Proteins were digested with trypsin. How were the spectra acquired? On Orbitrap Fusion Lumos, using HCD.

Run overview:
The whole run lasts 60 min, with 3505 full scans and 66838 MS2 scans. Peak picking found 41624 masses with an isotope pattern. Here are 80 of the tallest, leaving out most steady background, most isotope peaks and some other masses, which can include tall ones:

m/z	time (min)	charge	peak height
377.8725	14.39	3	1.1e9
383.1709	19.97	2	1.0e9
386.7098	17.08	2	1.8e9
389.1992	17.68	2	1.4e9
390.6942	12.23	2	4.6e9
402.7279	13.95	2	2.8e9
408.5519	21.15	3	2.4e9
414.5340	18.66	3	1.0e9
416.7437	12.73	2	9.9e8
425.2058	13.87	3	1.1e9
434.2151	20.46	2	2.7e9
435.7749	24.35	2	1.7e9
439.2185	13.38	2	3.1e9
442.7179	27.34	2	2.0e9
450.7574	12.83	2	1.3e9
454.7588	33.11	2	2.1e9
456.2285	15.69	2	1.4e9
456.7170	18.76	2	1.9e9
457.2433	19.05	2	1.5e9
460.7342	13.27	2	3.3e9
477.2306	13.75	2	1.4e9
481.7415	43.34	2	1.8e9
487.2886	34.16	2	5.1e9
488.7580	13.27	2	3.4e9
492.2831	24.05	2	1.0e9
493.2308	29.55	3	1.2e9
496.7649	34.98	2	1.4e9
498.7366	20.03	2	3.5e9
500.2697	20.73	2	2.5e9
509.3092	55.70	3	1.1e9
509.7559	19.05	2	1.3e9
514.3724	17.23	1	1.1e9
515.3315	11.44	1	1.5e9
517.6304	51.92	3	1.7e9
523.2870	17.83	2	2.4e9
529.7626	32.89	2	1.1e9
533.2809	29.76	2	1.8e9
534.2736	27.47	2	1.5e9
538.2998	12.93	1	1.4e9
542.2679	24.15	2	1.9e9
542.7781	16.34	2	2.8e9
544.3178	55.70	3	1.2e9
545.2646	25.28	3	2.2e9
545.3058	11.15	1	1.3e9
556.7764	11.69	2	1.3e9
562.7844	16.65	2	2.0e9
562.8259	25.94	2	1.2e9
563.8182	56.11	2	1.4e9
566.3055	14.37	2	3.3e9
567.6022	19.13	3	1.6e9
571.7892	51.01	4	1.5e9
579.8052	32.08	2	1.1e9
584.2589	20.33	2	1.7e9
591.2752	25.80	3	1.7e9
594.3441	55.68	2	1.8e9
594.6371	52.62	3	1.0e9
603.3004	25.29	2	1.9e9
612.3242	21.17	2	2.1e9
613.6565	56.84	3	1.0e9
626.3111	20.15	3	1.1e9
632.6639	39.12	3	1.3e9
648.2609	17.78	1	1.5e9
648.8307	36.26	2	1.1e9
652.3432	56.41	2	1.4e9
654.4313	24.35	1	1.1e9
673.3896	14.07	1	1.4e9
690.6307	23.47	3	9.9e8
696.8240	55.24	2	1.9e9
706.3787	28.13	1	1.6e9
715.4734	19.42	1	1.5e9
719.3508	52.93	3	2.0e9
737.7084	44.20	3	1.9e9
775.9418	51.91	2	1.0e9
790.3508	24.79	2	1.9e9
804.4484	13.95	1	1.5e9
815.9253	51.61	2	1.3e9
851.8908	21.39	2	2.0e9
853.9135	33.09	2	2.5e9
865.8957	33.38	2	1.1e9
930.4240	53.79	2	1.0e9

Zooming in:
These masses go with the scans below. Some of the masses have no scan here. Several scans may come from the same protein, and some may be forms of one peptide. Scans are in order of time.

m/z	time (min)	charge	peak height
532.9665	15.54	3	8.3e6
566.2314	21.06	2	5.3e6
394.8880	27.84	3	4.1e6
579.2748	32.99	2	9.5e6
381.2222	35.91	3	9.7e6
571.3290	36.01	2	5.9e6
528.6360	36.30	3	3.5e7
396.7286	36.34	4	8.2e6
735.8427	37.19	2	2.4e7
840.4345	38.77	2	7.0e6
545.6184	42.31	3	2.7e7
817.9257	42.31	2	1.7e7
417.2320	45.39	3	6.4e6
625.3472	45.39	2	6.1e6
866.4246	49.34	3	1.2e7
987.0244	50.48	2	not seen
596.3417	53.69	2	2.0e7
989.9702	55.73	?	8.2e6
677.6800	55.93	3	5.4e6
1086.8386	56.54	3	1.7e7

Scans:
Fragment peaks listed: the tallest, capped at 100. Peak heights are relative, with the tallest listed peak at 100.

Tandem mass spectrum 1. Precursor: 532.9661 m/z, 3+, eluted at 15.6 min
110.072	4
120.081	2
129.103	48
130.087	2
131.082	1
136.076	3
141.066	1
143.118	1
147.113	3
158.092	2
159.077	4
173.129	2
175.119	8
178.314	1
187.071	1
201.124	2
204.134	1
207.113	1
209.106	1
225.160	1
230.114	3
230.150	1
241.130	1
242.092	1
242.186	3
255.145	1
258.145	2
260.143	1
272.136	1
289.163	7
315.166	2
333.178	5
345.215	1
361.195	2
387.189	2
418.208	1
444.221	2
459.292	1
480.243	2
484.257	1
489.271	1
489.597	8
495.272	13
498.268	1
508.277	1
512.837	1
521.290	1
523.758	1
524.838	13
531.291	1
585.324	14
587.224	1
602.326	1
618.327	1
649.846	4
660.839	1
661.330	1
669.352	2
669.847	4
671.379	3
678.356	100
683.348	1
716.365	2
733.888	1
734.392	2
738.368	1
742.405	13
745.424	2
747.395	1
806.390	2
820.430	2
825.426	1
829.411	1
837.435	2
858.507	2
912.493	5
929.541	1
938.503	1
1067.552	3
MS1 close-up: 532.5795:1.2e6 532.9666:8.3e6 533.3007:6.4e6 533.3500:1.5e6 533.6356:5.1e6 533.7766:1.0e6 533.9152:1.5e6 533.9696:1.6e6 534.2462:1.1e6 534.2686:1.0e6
Ion assignments: y1 +R (175.119); y2 +N (289.163); y3 +E (418.208); y4 +L (531.291); y5 +A (602.326); y6 +N (716.365); y8 +PV (912.493); y10++ +TR (585.324); y11++ +E (649.846); y12++ +G (678.356); y13++ +K (742.405); y13+++ (495.272); b2 +LK (242.186); y1-NH3 (158.092); y2-NH3 (272.136); y12-H2O++ (669.352); y12-NH3++ (669.847); y13-NH3++ (733.888); b2-NH3 (225.160); int(GE-CO) (159.077); int(GE) (187.071); int(KGE) (315.166); int(GETR) (444.221); y13-NH3++ iso1 (734.392)
Peptide call: LKGETRPVNALENR - confident

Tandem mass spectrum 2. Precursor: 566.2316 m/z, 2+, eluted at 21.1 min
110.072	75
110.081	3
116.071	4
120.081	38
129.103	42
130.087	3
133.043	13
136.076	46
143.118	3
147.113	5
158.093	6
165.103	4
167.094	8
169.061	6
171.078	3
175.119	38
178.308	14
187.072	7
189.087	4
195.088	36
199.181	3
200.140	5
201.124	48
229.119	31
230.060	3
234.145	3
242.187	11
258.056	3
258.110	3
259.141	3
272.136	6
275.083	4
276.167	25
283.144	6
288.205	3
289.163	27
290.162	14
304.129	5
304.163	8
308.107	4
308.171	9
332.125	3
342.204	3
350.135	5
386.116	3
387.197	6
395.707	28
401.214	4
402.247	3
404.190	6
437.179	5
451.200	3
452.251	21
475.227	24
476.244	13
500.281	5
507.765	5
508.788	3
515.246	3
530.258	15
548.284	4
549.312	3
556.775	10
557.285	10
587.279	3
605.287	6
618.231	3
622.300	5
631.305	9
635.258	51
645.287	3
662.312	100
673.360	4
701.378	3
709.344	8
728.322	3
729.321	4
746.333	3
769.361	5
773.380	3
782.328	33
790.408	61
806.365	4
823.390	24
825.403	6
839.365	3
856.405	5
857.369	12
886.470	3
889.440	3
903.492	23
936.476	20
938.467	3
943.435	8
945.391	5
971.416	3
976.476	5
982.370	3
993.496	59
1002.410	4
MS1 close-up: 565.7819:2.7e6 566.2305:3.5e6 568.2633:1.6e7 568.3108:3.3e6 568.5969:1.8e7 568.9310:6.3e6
Ion assignments: y1 +R (175.119); y2 +N (289.163); y3 +D (404.190); y4 +A (475.227); y5 +C(cam) (635.258); y6 +F (782.328); y7 +Y (945.391); y8 +G (1002.410); b2 +EG (187.072); b3 +Y (350.135); y1-NH3 (158.093); y2-NH3 (272.136); y5-NH3 (618.231); b2-H2O (169.061); b3-H2O (332.125); imm F (120.081); imm C(cam) (133.043); imm Y (136.076)
Peptide call: EGYFC(cam)ADNR - confident
Likely also present: HGINC(cam)FINR, 2+, precursor 565.78. Ions: b2 (195.088); b3 (308.171); y3 (402.247); y4 (549.312); y5 (709.344); y6 (823.390); y7 (936.476); y8 (993.496)

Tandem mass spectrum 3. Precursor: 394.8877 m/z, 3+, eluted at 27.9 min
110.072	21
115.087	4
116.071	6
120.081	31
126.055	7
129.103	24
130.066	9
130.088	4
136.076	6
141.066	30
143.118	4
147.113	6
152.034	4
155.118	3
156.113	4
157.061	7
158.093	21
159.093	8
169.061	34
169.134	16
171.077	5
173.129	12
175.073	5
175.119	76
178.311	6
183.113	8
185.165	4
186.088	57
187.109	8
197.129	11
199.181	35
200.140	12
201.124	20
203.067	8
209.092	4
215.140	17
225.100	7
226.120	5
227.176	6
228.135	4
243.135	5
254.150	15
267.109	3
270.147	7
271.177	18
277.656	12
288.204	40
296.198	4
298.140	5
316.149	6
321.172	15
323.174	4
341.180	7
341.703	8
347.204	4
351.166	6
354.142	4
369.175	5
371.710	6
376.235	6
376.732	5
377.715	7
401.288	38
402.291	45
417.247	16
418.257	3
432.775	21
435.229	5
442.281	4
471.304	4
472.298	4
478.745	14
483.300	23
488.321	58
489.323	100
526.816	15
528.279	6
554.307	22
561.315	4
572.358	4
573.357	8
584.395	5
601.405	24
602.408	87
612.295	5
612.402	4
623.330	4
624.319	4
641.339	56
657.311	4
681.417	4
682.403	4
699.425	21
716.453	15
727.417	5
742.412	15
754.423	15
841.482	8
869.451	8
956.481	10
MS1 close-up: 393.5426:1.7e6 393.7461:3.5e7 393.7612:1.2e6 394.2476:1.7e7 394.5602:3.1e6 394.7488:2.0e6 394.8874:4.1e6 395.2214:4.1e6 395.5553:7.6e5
Ion assignments: y1 +R (175.119); y2 +L (288.204); y3 +E (417.247); y4 +H (554.307); y4++ (277.656); y5 +S (641.339); y5++ (321.172); y6 +I (754.423); y6++ (377.715); y7 +D (869.451); y7++ (435.229); y8 +S (956.481); y8++ (478.745); b2 +LI (227.176); y1-NH3 (158.093); y2-NH3 (271.177); y5-H2O (623.330); b3-H2O (296.198); a2 (199.181); int(ISD-H2O) (298.140); int(ISD) (316.149); int(SHE) (354.142); imm H (110.072)
Peptide call: LISDISHELR - confident

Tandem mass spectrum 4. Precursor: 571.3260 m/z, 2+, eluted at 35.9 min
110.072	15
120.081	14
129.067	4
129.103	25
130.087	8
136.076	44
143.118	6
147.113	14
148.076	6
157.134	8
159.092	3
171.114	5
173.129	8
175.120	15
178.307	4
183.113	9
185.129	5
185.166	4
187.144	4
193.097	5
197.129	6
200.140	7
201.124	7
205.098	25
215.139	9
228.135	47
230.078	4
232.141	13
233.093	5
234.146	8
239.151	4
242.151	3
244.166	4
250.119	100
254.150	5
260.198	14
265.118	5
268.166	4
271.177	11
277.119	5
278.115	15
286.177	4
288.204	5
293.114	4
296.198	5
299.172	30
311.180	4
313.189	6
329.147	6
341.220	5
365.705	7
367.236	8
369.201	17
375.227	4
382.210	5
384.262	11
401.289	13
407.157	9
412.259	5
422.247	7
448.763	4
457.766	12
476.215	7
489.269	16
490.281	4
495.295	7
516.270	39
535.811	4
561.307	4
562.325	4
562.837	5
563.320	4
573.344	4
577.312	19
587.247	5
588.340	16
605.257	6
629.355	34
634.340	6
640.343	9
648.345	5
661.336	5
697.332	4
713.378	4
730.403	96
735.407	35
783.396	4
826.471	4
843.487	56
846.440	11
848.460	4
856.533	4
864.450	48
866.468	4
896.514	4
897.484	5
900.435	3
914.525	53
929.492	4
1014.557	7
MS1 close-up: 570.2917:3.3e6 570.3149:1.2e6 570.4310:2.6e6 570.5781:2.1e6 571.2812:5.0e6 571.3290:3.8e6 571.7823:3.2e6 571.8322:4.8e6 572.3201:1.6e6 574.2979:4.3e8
Ion assignments: y1 +R (175.120); y2 +G (232.141); y3 +H (369.201); y4 +F (516.270); y5 +L (629.355); y6 +T (730.403); y6++ (365.705); y7 +L (843.487); y7++ (422.247); y8 +A (914.525); y8++ (457.766); y10++ +GV (535.811); b2 +AG (129.067); b3 +V (228.135); b4 +A (299.172); b5 +L (412.259); y6-NH3 (713.378); y8-H2O (896.514); y8-H2O++ (448.763); b6-H2O (495.295); a3 (200.140); a4 (271.177); a5 (384.262); precursor-H2O++ (562.325); int(VA-CO) (143.118); int(AL-CO) (157.134); int(VA) (171.114); int(AL) (185.129); int(LT-CO) (187.144); int(LT-H2O) (197.129); int(LT) (215.139); int(ALT-H2O) (268.166); int(ALT) (286.177); int(GVAL) (341.220); imm H (110.072); imm F (120.081)
Peptide call: AGVALTLFHGR - fairly confident

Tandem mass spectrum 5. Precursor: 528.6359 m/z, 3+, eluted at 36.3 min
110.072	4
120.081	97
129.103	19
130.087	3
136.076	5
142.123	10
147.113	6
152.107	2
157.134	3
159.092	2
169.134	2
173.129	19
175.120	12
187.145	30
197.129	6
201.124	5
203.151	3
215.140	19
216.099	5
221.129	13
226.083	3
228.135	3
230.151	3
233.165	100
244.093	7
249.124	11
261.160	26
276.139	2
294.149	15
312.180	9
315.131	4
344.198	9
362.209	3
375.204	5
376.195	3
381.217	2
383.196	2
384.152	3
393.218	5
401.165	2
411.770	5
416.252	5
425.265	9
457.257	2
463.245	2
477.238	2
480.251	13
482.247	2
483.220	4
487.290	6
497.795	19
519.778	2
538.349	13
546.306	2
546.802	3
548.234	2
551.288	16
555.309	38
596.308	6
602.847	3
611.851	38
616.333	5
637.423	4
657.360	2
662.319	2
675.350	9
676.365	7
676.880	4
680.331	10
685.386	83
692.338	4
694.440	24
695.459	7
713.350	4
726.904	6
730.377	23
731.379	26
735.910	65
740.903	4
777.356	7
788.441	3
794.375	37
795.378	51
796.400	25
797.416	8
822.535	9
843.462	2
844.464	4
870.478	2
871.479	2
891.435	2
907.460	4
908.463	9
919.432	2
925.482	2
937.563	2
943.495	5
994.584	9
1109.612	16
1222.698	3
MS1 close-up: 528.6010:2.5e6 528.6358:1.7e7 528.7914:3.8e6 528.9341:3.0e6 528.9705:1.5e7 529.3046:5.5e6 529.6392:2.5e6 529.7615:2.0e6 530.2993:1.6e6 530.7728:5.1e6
Ion assignments: y1 +R (175.120); y2 +H (312.180); y3 +L (425.265); y4 +L (538.349); y5 +V (637.423); y6 +G (694.440); y7 +K (822.535); y7++ (411.770); y8 +D (937.563); y9 +G (994.584); y9++ (497.795); y10 +D (1109.612); y10++ (555.309); y11 +I (1222.698); y11++ (611.851); y12++ +F (685.386); y12+++ (457.257); y13++ +T (735.910); b2 +IT (215.140); b3 +F (362.209); y10-H2O++ (546.306); y11-H2O++ (602.847); y13-H2O++ (726.904); b2-H2O (197.129); b3-H2O (344.198); a2 (187.145); int(TF-CO) (221.129); int(FI-CO) (233.165); int(TF) (249.124); int(FI) (261.160); int(TFID) (477.238); imm H (110.072); imm F (120.081)
Peptide call: ITFIDGDKGVLLHR - confident
Likely also present: ERIEFLNEASVM(ox)K, 3+, precursor 527.94. Ions: y1 (147.113); y2 (294.149); y3 (393.218); y4 (480.251); y5 (551.288); b5 (675.350); y6 (680.331); y7 (794.375); y8 (907.460)

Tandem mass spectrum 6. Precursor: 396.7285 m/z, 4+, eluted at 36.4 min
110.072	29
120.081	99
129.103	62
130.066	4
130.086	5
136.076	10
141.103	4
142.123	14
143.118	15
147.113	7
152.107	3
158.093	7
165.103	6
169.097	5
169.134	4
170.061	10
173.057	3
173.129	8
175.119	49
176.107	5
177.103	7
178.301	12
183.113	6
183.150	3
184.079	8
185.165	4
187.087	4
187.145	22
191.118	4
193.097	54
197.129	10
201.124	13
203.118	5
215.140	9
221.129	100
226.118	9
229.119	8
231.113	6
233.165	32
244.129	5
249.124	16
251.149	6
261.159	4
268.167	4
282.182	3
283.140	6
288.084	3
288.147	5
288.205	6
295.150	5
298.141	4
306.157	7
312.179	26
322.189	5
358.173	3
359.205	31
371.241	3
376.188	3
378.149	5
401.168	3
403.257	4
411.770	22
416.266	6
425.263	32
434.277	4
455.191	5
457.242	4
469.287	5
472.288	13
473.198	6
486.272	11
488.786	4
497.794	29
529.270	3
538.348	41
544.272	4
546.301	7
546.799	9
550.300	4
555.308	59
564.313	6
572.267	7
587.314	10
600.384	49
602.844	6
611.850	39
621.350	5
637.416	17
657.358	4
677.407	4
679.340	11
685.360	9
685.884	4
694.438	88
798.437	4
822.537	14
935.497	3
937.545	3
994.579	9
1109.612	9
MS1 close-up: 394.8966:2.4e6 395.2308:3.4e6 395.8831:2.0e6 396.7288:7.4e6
Same neutral mass as scan 5, at another charge and at about the same time. Shared peaks include scan 5's y6, y7, y7++, y9, y9++, y10, y10++ and y11++.
Ion assignments: y1 +R (175.119); y2 +H (312.179); y3 +L (425.263); y4 +L (538.348); y5 +V (637.416); y6 +G (694.438); y7 +K (822.537); y7++ (411.770); y8++ +D (469.287); y9 +G (994.579); y9++ (497.794); y10 +D (1109.612); y10++ (555.308); y11++ +I (611.850); b2 +IT (215.140); y1-NH3 (158.093); y2-NH3 (295.150); y6-NH3 (677.407); y7-NH3++ (403.257); y9-H2O++ (488.786); y10-H2O++ (546.301); y10-NH3++ (546.799); y11-H2O++ (602.844); b2-H2O (197.129); a2 (187.145); int(DG) (173.057); int(ID-CO) (201.124); int(TF-CO) (221.129); int(ID) (229.119); int(TF-H2O) (231.113); int(FI-CO) (233.165); int(DK) (244.129); int(TF) (249.124); int(LH) (251.149); int(FI) (261.159); int(DGD) (288.084); int(GDKG) (358.173); int(FID) (376.188); int(IDGD) (401.168); imm H (110.072); imm F (120.081)
Peptide call: ITFIDGDKGVLLHR - confident

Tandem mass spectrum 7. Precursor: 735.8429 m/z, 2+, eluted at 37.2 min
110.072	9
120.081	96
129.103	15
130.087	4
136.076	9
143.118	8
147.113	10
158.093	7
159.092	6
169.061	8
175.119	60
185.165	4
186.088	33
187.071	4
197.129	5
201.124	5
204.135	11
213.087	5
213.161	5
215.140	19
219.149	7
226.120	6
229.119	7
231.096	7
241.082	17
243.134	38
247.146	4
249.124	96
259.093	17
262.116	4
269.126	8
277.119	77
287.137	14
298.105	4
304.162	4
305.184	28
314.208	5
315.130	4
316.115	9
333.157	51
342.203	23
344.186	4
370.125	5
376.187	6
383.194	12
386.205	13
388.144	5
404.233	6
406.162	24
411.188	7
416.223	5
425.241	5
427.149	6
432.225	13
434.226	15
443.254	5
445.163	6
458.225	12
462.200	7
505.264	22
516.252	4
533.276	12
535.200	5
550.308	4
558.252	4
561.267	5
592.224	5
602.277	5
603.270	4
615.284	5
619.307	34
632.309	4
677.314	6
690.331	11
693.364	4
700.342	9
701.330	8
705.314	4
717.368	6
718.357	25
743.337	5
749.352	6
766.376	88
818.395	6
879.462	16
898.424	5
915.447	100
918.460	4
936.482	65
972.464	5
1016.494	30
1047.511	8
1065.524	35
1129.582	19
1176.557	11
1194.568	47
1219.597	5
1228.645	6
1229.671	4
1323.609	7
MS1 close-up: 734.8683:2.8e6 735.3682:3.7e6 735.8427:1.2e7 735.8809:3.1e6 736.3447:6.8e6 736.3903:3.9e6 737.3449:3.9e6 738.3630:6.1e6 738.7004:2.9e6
Ion assignments: y1 +K (147.113); y2 +G (204.135); y3 +T (305.184); y4 +E (434.226); y5 +A (505.264); y6 +N (619.307); y7 +F (766.376); y8 +I (879.462); y9 +G (936.482); y10 +E (1065.524); y11 +E (1194.568); y12 +E (1323.609); b2 +FE (277.119); b3 +E (406.162); b4 +E (535.200); b5 +G (592.224); b6 +I (705.314); y1-H2O (129.103); y1-NH3 (130.087); y6-NH3 (602.277); y7-NH3 (749.352); y10-H2O (1047.511); y11-H2O (1176.557); a2 (249.124); a6 (677.314); int(NA-CO) (158.093); int(EG-H2O) (169.061); int(NA) (186.088); int(EG) (187.071); int(EE-H2O) (241.082); int(EE) (259.093); int(EEG-H2O) (298.105); int(NAE) (315.130); int(EEG) (316.115); int(FNA) (333.157); int(GIFN) (432.225); int(FNAE) (462.200); imm F (120.081)
Peptide call: FEEEGIFNAETGK - confident

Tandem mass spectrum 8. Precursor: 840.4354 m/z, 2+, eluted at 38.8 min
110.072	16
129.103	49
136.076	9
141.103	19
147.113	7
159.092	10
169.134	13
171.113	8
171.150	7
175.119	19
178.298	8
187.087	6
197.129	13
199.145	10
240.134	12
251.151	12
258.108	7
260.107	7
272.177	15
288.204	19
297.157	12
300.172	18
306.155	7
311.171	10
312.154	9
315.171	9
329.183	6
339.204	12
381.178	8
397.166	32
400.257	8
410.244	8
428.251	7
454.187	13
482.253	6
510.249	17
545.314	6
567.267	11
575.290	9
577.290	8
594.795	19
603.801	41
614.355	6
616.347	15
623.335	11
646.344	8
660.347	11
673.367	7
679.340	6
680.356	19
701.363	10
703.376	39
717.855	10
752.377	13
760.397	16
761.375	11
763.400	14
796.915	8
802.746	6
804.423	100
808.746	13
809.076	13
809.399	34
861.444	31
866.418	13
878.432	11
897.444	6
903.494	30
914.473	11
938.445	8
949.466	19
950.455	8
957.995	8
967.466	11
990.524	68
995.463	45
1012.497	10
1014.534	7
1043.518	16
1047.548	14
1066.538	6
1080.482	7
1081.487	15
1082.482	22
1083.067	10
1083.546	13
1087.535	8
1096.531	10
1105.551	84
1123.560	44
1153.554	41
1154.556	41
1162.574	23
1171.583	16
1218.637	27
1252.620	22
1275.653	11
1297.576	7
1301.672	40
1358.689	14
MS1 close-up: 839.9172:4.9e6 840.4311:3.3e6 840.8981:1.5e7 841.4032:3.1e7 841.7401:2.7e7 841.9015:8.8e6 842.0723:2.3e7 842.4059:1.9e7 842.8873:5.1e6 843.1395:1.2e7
Ion assignments: y1 +K (147.113); y8 (763.400); y9 +D (878.432); y10 +A (949.466); y11 +F (1096.531); y12 +G (1153.554); y13 +V (1252.620); b2 +LG (171.113); b4 +AS (329.183); b5 +V (428.251); y1-H2O (129.103); b4-H2O (311.171); b5-H2O (410.244); b12-H2O (1043.518); a5 (400.257); y12 iso1 (1154.556)
Peptide call: LGASVVGFADGSNTSLGK - fairly confident

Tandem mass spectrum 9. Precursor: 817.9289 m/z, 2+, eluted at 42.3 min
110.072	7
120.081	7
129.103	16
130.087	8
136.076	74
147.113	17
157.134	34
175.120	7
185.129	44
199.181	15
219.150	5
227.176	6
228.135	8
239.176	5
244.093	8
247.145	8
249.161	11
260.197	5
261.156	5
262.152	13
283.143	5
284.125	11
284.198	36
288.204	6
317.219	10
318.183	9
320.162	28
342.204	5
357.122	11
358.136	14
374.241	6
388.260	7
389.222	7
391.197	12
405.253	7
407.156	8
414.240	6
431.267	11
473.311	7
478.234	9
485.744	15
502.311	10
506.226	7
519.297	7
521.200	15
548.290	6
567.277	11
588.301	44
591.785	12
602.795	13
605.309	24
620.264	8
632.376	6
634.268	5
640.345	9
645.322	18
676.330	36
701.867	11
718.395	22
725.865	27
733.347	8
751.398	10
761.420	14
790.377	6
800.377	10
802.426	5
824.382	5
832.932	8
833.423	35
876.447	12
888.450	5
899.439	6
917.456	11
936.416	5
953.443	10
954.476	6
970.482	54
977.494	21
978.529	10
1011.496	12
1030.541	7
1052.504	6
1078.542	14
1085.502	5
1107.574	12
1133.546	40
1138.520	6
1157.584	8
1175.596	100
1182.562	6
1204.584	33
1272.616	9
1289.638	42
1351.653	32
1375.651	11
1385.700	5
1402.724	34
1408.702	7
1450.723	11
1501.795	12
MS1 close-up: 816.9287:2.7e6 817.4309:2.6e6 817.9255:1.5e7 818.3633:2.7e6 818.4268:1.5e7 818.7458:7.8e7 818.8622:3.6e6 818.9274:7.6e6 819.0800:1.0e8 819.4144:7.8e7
Ion assignments: y1 +K (147.113); y2 +L (260.197); y3 +G (317.219); y4 +A (388.260); y5 +C(cam) (548.290); y6 +G (605.309); y7 +I (718.395); y8 +D (833.423); y9 +H (970.482); y9++ (485.744); y10 +Y (1133.546); y10++ (567.277); y11 +A (1204.584); y11++ (602.795); y12 +F (1351.653); y12++ (676.330); y13 +V (1450.723); y13++ (725.865); b2 +AI (185.129); b3 +V (284.198); b4 +F (431.267); b7 +AYH (802.426); b8 +D (917.456); b9 +I (1030.541); b13 (1375.651); y1-H2O (129.103); y1-NH3 (130.087); b8-H2O (899.439); a2 (157.134); int(VF-CO) (219.150); int(VF) (247.145); int(VFA) (318.183); imm H (110.072); imm F (120.081); imm Y (136.076)
Peptide call: AIVFAYHDIGC(cam)AGLK - fairly confident

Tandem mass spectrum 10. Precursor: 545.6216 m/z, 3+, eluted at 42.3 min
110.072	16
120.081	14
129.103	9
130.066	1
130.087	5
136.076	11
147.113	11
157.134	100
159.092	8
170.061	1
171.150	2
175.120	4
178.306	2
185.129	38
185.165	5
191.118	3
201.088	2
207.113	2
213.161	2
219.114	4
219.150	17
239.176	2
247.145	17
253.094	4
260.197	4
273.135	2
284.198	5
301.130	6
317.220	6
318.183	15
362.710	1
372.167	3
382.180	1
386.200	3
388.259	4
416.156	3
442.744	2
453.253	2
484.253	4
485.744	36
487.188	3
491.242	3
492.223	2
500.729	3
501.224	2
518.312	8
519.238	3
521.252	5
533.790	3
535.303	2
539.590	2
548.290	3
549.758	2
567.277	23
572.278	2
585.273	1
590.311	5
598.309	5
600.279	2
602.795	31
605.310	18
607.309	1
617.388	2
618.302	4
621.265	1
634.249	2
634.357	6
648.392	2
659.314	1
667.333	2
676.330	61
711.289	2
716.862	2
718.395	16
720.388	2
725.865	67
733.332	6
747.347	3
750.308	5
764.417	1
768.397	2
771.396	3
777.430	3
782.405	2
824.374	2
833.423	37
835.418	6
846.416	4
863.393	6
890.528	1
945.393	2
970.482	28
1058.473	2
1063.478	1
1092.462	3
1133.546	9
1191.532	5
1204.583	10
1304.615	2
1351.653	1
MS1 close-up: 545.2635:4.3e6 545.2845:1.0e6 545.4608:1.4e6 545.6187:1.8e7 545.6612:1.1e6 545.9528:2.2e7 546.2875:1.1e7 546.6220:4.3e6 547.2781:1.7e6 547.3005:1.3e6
The same neutral mass as scan 9, at another charge and at about the same time. The peaks in common include that scan's y9++, y10, y10++, y11, y11++, y12, y12++ and y13++.
Ion assignments: y1 +K (147.113); y2 +L (260.197); y3 +G (317.220); y4 +A (388.259); y5 +C(cam) (548.290); y6 +G (605.310); y7 +I (718.395); y8 +D (833.423); y9 +H (970.482); y9++ (485.744); y10 +Y (1133.546); y10++ (567.277); y11 +A (1204.583); y11++ (602.795); y12 +F (1351.653); y12++ (676.330); y13++ +V (725.865); y14++ +I (782.405); b2 +AI (185.129); b3 +V (284.198); y1-H2O (129.103); y1-NH3 (130.087); y13-H2O++ (716.862); a2 (157.134); int(IV-CO) (185.165); int(FA-CO) (191.118); int(IV) (213.161); int(FA) (219.114); int(VF-CO) (219.150); int(VF) (247.145); int(HD) (253.094); int(YH-CO) (273.135); int(YH) (301.130); int(VFA) (318.183); int(AYH) (372.167); int(FAY) (382.180); int(YHD) (416.156); int(FAYH) (519.238); imm H (110.072); imm F (120.081); imm Y (136.076)
Peptide call: AIVFAYHDIGC(cam)AGLK - fairly confident

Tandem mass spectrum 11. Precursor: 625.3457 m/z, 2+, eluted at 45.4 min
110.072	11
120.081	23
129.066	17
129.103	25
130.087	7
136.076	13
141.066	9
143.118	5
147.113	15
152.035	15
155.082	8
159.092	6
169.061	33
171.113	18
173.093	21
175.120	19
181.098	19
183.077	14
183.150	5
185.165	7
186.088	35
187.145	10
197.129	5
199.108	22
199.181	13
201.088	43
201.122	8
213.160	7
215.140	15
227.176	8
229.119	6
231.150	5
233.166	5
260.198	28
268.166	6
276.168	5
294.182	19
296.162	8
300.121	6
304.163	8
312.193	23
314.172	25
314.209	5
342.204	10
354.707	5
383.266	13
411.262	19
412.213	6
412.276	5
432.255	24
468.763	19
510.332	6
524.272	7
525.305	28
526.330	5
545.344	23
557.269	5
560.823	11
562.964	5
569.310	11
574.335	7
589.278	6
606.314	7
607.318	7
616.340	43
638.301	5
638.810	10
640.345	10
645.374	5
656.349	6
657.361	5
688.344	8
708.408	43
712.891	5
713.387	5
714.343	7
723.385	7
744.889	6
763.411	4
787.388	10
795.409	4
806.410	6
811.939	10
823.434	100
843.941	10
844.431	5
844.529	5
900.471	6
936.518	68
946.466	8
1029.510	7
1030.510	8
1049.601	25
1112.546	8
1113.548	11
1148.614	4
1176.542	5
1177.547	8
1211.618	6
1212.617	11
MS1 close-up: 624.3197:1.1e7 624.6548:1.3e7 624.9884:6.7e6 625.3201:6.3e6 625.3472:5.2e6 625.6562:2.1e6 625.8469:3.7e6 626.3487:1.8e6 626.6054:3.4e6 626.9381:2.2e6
Ion assignments: y1 +R (175.120); y2 +E (304.163); y3 +K (432.255); y4 +L (545.344); y5 +Y (708.408); y5++ (354.707); y6 +D (823.434); y7 +L (936.518); y7++ (468.763); y8 +L (1049.601); y8++ (525.305); y9++ +A (560.823); b2 +EA (201.088); b3 +L (314.172); y6-NH3 (806.410); b2-H2O (183.077); b3-H2O (296.162); b5-H2O (524.272); a2 (173.093); precursor-H2O++ (616.340); int(LL-CO) (199.181); int(LL) (227.176); int(LD) (229.119); int(LLD) (342.204); imm Y (136.076)
Peptide call: EALLDYLKER - confident

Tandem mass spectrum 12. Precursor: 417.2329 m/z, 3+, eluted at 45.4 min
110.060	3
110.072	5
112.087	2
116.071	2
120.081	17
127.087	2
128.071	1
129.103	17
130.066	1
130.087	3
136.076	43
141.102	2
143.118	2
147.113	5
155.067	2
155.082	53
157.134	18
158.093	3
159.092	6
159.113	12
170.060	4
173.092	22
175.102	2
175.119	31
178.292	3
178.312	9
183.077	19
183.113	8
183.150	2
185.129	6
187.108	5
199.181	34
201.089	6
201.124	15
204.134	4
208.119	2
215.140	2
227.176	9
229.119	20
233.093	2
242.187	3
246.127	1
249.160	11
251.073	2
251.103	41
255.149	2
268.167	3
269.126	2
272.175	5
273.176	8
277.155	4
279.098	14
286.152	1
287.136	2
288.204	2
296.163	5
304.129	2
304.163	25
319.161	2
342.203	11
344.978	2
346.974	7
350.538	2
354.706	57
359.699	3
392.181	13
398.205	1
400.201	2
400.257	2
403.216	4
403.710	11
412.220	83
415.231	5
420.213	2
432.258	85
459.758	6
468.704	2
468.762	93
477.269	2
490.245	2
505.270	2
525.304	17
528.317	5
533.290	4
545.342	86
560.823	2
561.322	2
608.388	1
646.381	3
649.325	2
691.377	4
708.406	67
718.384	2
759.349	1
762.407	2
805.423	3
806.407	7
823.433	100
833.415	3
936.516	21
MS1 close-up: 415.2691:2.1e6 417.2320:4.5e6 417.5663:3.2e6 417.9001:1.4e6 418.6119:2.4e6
The same neutral mass as scan 11, at another charge and at about the same time. Shared peaks include that scan's y4, y5, y5++, y6, y7, y7++, y8++ and y9++.
Ion assignments: y1 +R (175.119); y2 +E (304.163); y3 +K (432.258); y4 +L (545.342); y4++ (273.176); y5 +Y (708.406); y5++ (354.706); y6 +D (823.433); y6++ (412.220); y7 +L (936.516); y7++ (468.762); y8++ +L (525.304); y8+++ (350.538); y9++ +A (560.823); b2 +EA (201.089); y1-NH3 (158.093); y2-H2O (286.152); y2-NH3 (287.136); y3-NH3 (415.231); y3-NH3++ (208.119); y4-NH3 (528.317); y5-NH3 (691.377); y6-H2O (805.423); y6-NH3 (806.407); y6-H2O++ (403.216); y6-NH3++ (403.710); y7-H2O++ (459.758); b2-H2O (183.077); b3-H2O (296.163); a2 (173.092); int(AL-CO) (157.134); int(AL) (185.129); int(LL-CO) (199.181); int(LD-CO) (201.124); int(LL) (227.176); int(LD) (229.119); int(LK) (242.187); int(YL-CO) (249.160); int(DY-CO) (251.103); int(YL) (277.155); int(DY) (279.098); int(LLD) (342.203); int(LDY) (392.181); int(LLDY) (505.270); imm R-NH3 (112.087); imm Y (136.076); y9++ iso1 (561.322)
Peptide call: EALLDYLKER - confident

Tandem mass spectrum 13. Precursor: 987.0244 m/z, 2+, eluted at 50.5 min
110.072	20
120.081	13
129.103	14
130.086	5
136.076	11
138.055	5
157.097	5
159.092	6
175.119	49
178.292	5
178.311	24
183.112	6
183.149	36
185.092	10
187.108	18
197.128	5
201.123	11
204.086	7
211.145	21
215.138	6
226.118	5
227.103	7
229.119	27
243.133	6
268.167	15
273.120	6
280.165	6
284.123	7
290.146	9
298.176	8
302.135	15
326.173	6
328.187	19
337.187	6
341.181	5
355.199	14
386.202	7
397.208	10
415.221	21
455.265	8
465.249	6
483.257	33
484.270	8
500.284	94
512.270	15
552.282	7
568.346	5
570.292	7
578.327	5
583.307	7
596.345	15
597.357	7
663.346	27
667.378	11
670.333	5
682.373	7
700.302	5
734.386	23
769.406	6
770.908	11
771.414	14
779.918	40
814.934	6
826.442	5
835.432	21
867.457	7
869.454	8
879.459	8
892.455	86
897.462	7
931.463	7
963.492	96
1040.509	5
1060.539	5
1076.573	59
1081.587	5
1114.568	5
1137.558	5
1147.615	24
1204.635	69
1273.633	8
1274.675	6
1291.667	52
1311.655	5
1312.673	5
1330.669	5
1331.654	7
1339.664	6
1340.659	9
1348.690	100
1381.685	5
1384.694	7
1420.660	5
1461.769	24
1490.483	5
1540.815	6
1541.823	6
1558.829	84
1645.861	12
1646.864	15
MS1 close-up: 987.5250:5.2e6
Ion assignments: y1 +R (175.119); y2 +D (290.146); y4 +PI (500.284); y5 +Y (663.346); y6 +A (734.386); y7 +T (835.432); y8 +G (892.455); y9 +A (963.492); y10 +L (1076.573); y11 +A (1147.615); y12 +G (1204.635); y13 +S (1291.667); y14 +G (1348.690); y15 +L (1461.769); y16 +P (1558.829); y16++ (779.918); y17 +S (1645.861); b2 +LD (229.119); b3 +V (328.187); b4 +S (415.221); b5 +P (512.270); b7 +LG (682.373); b8 +S (769.406); b9 +G (826.442); b10 +A (897.462); b12 +LA (1081.587); y2-NH3 (273.120); y3-NH3 (386.202); y4-NH3 (483.257); y14-H2O (1330.669); y14-NH3 (1331.654); y16-H2O (1540.815); y16-H2O++ (770.908); b4-H2O (397.208); b10-H2O (879.459); a2 (201.123); int(SP-CO) (157.097); int(PL-CO) (183.149); int(SP) (185.092); int(VS) (187.108); int(PL) (211.145); int(PLG) (268.167); int(SPL-H2O) (280.165); int(DVS-H2O) (284.123); int(SPL) (298.176); int(DVS) (302.135); int(PID) (326.173); int(SPLG) (355.199); imm Y (136.076); y16-H2O++ iso1 (771.414); y16-H2O iso1 (1541.823); y17 iso1 (1646.864)
Peptide call: LDVSPLGSGALAGTAYPIDR - confident

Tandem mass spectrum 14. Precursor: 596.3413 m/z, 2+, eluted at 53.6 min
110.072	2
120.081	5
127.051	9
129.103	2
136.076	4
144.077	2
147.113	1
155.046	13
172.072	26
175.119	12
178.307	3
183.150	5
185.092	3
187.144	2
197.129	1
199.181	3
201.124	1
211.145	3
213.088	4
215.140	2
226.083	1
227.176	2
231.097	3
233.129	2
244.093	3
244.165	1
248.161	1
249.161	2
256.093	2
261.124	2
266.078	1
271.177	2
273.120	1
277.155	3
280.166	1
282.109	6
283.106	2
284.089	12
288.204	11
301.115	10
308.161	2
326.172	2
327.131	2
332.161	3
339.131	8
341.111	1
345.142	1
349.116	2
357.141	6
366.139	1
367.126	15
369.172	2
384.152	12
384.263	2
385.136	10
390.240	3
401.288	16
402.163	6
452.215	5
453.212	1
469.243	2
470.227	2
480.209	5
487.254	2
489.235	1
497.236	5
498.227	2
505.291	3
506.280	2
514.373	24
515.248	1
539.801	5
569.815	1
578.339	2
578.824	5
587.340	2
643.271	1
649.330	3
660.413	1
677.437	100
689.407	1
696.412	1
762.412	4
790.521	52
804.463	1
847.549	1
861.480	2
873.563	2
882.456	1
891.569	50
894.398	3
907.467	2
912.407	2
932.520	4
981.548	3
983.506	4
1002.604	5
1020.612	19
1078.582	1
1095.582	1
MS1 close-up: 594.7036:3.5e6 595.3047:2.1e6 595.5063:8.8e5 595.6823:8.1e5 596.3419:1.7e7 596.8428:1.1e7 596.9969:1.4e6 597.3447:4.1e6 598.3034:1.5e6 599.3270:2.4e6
Ion assignments: y1 +R (175.119); y2 +L (288.204); y3 +L (401.288); y4 +L (514.373); y5 +Y (677.437); y6 +I (790.521); y7 +T (891.569); y8 +E (1020.612); b2 +(cam)-GG (172.072); b3 +E (301.115); b4 +T (402.163); b5 +I (515.248); y2-NH3 (271.177); y3-NH3 (384.263); y5-NH3 (660.413); y7-H2O (873.563); y8-H2O (1002.604); b3-H2O (283.106); b4-H2O (384.152); b5-H2O (497.236); a2 (144.077); a3 (273.120); a5 (487.254); precursor-H2O++ (587.340); int(TI-CO) (187.144); int(TI-H2O) (197.129); int(LL-CO) (199.181); int(ET-H2O) (213.088); int(TI) (215.140); int(LL) (227.176); int(ET) (231.097); int(IY-CO) (249.161); int(IY) (277.155); int(IYL) (390.240); imm Y (136.076)
Peptide call: (cam)-GGETIYLLLR - leaning

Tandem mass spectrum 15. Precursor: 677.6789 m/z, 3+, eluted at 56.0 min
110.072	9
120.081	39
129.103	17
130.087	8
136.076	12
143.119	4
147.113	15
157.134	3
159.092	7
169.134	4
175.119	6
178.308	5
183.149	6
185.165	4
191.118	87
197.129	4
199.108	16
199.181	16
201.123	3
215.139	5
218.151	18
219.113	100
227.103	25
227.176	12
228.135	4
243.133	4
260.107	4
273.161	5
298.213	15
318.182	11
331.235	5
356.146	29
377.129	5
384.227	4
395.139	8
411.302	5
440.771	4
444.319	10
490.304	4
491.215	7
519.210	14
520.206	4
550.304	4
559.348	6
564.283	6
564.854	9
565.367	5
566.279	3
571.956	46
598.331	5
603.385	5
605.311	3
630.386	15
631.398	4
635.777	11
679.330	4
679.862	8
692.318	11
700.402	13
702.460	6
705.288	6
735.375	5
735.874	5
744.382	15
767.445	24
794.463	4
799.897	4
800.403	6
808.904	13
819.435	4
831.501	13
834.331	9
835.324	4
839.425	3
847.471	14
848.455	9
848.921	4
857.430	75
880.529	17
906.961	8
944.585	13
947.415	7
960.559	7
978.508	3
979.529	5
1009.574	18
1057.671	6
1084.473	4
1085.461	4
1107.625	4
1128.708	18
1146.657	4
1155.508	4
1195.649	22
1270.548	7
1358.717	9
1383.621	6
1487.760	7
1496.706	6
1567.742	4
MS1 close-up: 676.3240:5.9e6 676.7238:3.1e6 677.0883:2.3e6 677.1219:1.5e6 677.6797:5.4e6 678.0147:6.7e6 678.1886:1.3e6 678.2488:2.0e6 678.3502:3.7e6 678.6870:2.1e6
Ion assignments: y1 +K (147.113); y2 +A (218.151); y3 +L (331.235); y4 +L (444.319); y5 +D (559.348); y6 +A (630.386); y7 +H (767.445); y7++ (384.227); y8 +L (880.529); y8++ (440.771); y9 +E (1009.574); y10 +W (1195.649); y10++ (598.331); y11 +Y (1358.717); y11++ (679.862); y12 +E (1487.760); y12++ (744.382); y13++ +E (808.904); y14++ +P (857.430); y14+++ (571.956); y15++ +V (906.961); b2 +AF (219.113); b3 +V (318.182); y1-H2O (129.103); y1-NH3 (130.087); y2-NH3 (201.123); y12-H2O++ (735.375); y12-NH3++ (735.874); y13-H2O++ (799.897); y14-NH3++ (848.921); b11-H2O++ (692.318); a2 (191.118); int(VP-CO) (169.134); int(VP) (197.129); int(PE-CO) (199.108); int(EL-CO) (215.139); int(PE) (227.103); int(EL) (243.133); int(PEE) (356.146); int(PEEY) (519.210); int(PEEYW) (705.288); int(PEEYWE) (834.331); imm H (110.072); imm F (120.081); imm Y (136.076); imm W (159.092); y13-H2O++ iso1 (800.403)
Peptide call: AFVPEEYWELHADLLAK - confident
Likely also present: LIALLEVLSQKK, 2+, precursor 677.94. Ions: b2 (227.176); b3 (298.213); b4 (411.302); y4 (490.304); y5 (603.385); y7 (831.501); y8 (944.585); y9 (1057.671); y10 (1128.708)

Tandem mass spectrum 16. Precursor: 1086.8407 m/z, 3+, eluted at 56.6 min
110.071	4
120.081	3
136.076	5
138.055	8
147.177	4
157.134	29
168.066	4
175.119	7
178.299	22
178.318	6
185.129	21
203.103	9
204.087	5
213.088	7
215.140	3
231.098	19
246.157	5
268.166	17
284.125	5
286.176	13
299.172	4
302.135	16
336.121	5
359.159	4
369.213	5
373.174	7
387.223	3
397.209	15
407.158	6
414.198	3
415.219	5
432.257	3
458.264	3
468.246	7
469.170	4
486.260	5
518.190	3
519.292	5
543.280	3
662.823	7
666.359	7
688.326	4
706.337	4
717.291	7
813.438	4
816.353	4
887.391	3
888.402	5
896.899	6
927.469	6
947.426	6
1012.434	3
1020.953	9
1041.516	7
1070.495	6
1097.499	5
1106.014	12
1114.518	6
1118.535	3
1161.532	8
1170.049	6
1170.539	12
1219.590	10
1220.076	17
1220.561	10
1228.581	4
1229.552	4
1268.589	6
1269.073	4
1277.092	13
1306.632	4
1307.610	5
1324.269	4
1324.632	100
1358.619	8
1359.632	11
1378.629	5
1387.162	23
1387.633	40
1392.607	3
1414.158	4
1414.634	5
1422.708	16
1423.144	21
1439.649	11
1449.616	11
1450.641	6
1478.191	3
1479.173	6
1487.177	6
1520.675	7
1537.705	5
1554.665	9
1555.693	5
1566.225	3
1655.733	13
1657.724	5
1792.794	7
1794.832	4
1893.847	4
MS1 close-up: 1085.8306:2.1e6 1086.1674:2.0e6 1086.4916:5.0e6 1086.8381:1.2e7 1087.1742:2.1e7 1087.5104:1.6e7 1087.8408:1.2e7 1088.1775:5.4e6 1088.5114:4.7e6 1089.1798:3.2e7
Ion assignments: y1 +R (175.119); y2 +A (246.157); y4 +SV (432.257); y5 +S (519.292); y6 +F (666.359); y7 +F (813.438); y8 +N (927.469); y9 +N (1041.516); y12 +PGE (1324.632); y12++ (662.823); y13 +D (1439.649); y14 +D (1554.665); y15 +T (1655.733); y16 +H (1792.794); y16++ (896.899); y17 +T (1893.847); y17++ (947.426); y18++ +F (1020.953); y19++ +V (1070.495); y20++ +A (1106.014); y21++ +Q (1170.049); y27++ (1487.177); y28++ +T (1537.705); b2 +AL (185.129); b3 +T (286.176); y12-H2O (1306.632); y12-NH3 (1307.610); y18-NH3++ (1012.434); y20-NH3++ (1097.499); y21-NH3++ (1161.532); b3-H2O (268.166); a2 (157.134); int(DP) (213.088); int(LT) (215.140); int(PGE) (284.125); int(QAV) (299.172); int(GYD) (336.121); int(DAGY) (407.158); int(HTDD) (469.170); imm H (110.071); imm F (120.081); imm Y (136.076)
Peptide call: ALTDAGYDIQAVFTHTDDPGENNFFSSVAR - confident

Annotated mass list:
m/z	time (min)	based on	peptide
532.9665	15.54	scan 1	LKGETRPVNALENR
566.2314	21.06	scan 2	EGYFC(cam)ADNR
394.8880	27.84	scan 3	LISDISHELR
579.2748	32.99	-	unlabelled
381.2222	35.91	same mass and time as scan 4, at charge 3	AGVALTLFHGR
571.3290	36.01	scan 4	AGVALTLFHGR
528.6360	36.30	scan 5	ITFIDGDKGVLLHR
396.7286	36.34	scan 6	ITFIDGDKGVLLHR
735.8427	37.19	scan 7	FEEEGIFNAETGK
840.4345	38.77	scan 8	LGASVVGFADGSNTSLGK
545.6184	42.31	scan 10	AIVFAYHDIGC(cam)AGLK
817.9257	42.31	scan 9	AIVFAYHDIGC(cam)AGLK
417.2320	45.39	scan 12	EALLDYLKER
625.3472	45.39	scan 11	EALLDYLKER
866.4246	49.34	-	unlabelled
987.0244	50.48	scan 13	LDVSPLGSGALAGTAYPIDR
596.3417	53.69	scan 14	(cam)-GGETIYLLLR (uncertain)
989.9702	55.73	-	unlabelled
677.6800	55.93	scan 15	AFVPEEYWELHADLLAK
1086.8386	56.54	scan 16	ALTDAGYDIQAVFTHTDDPGENNFFSSVAR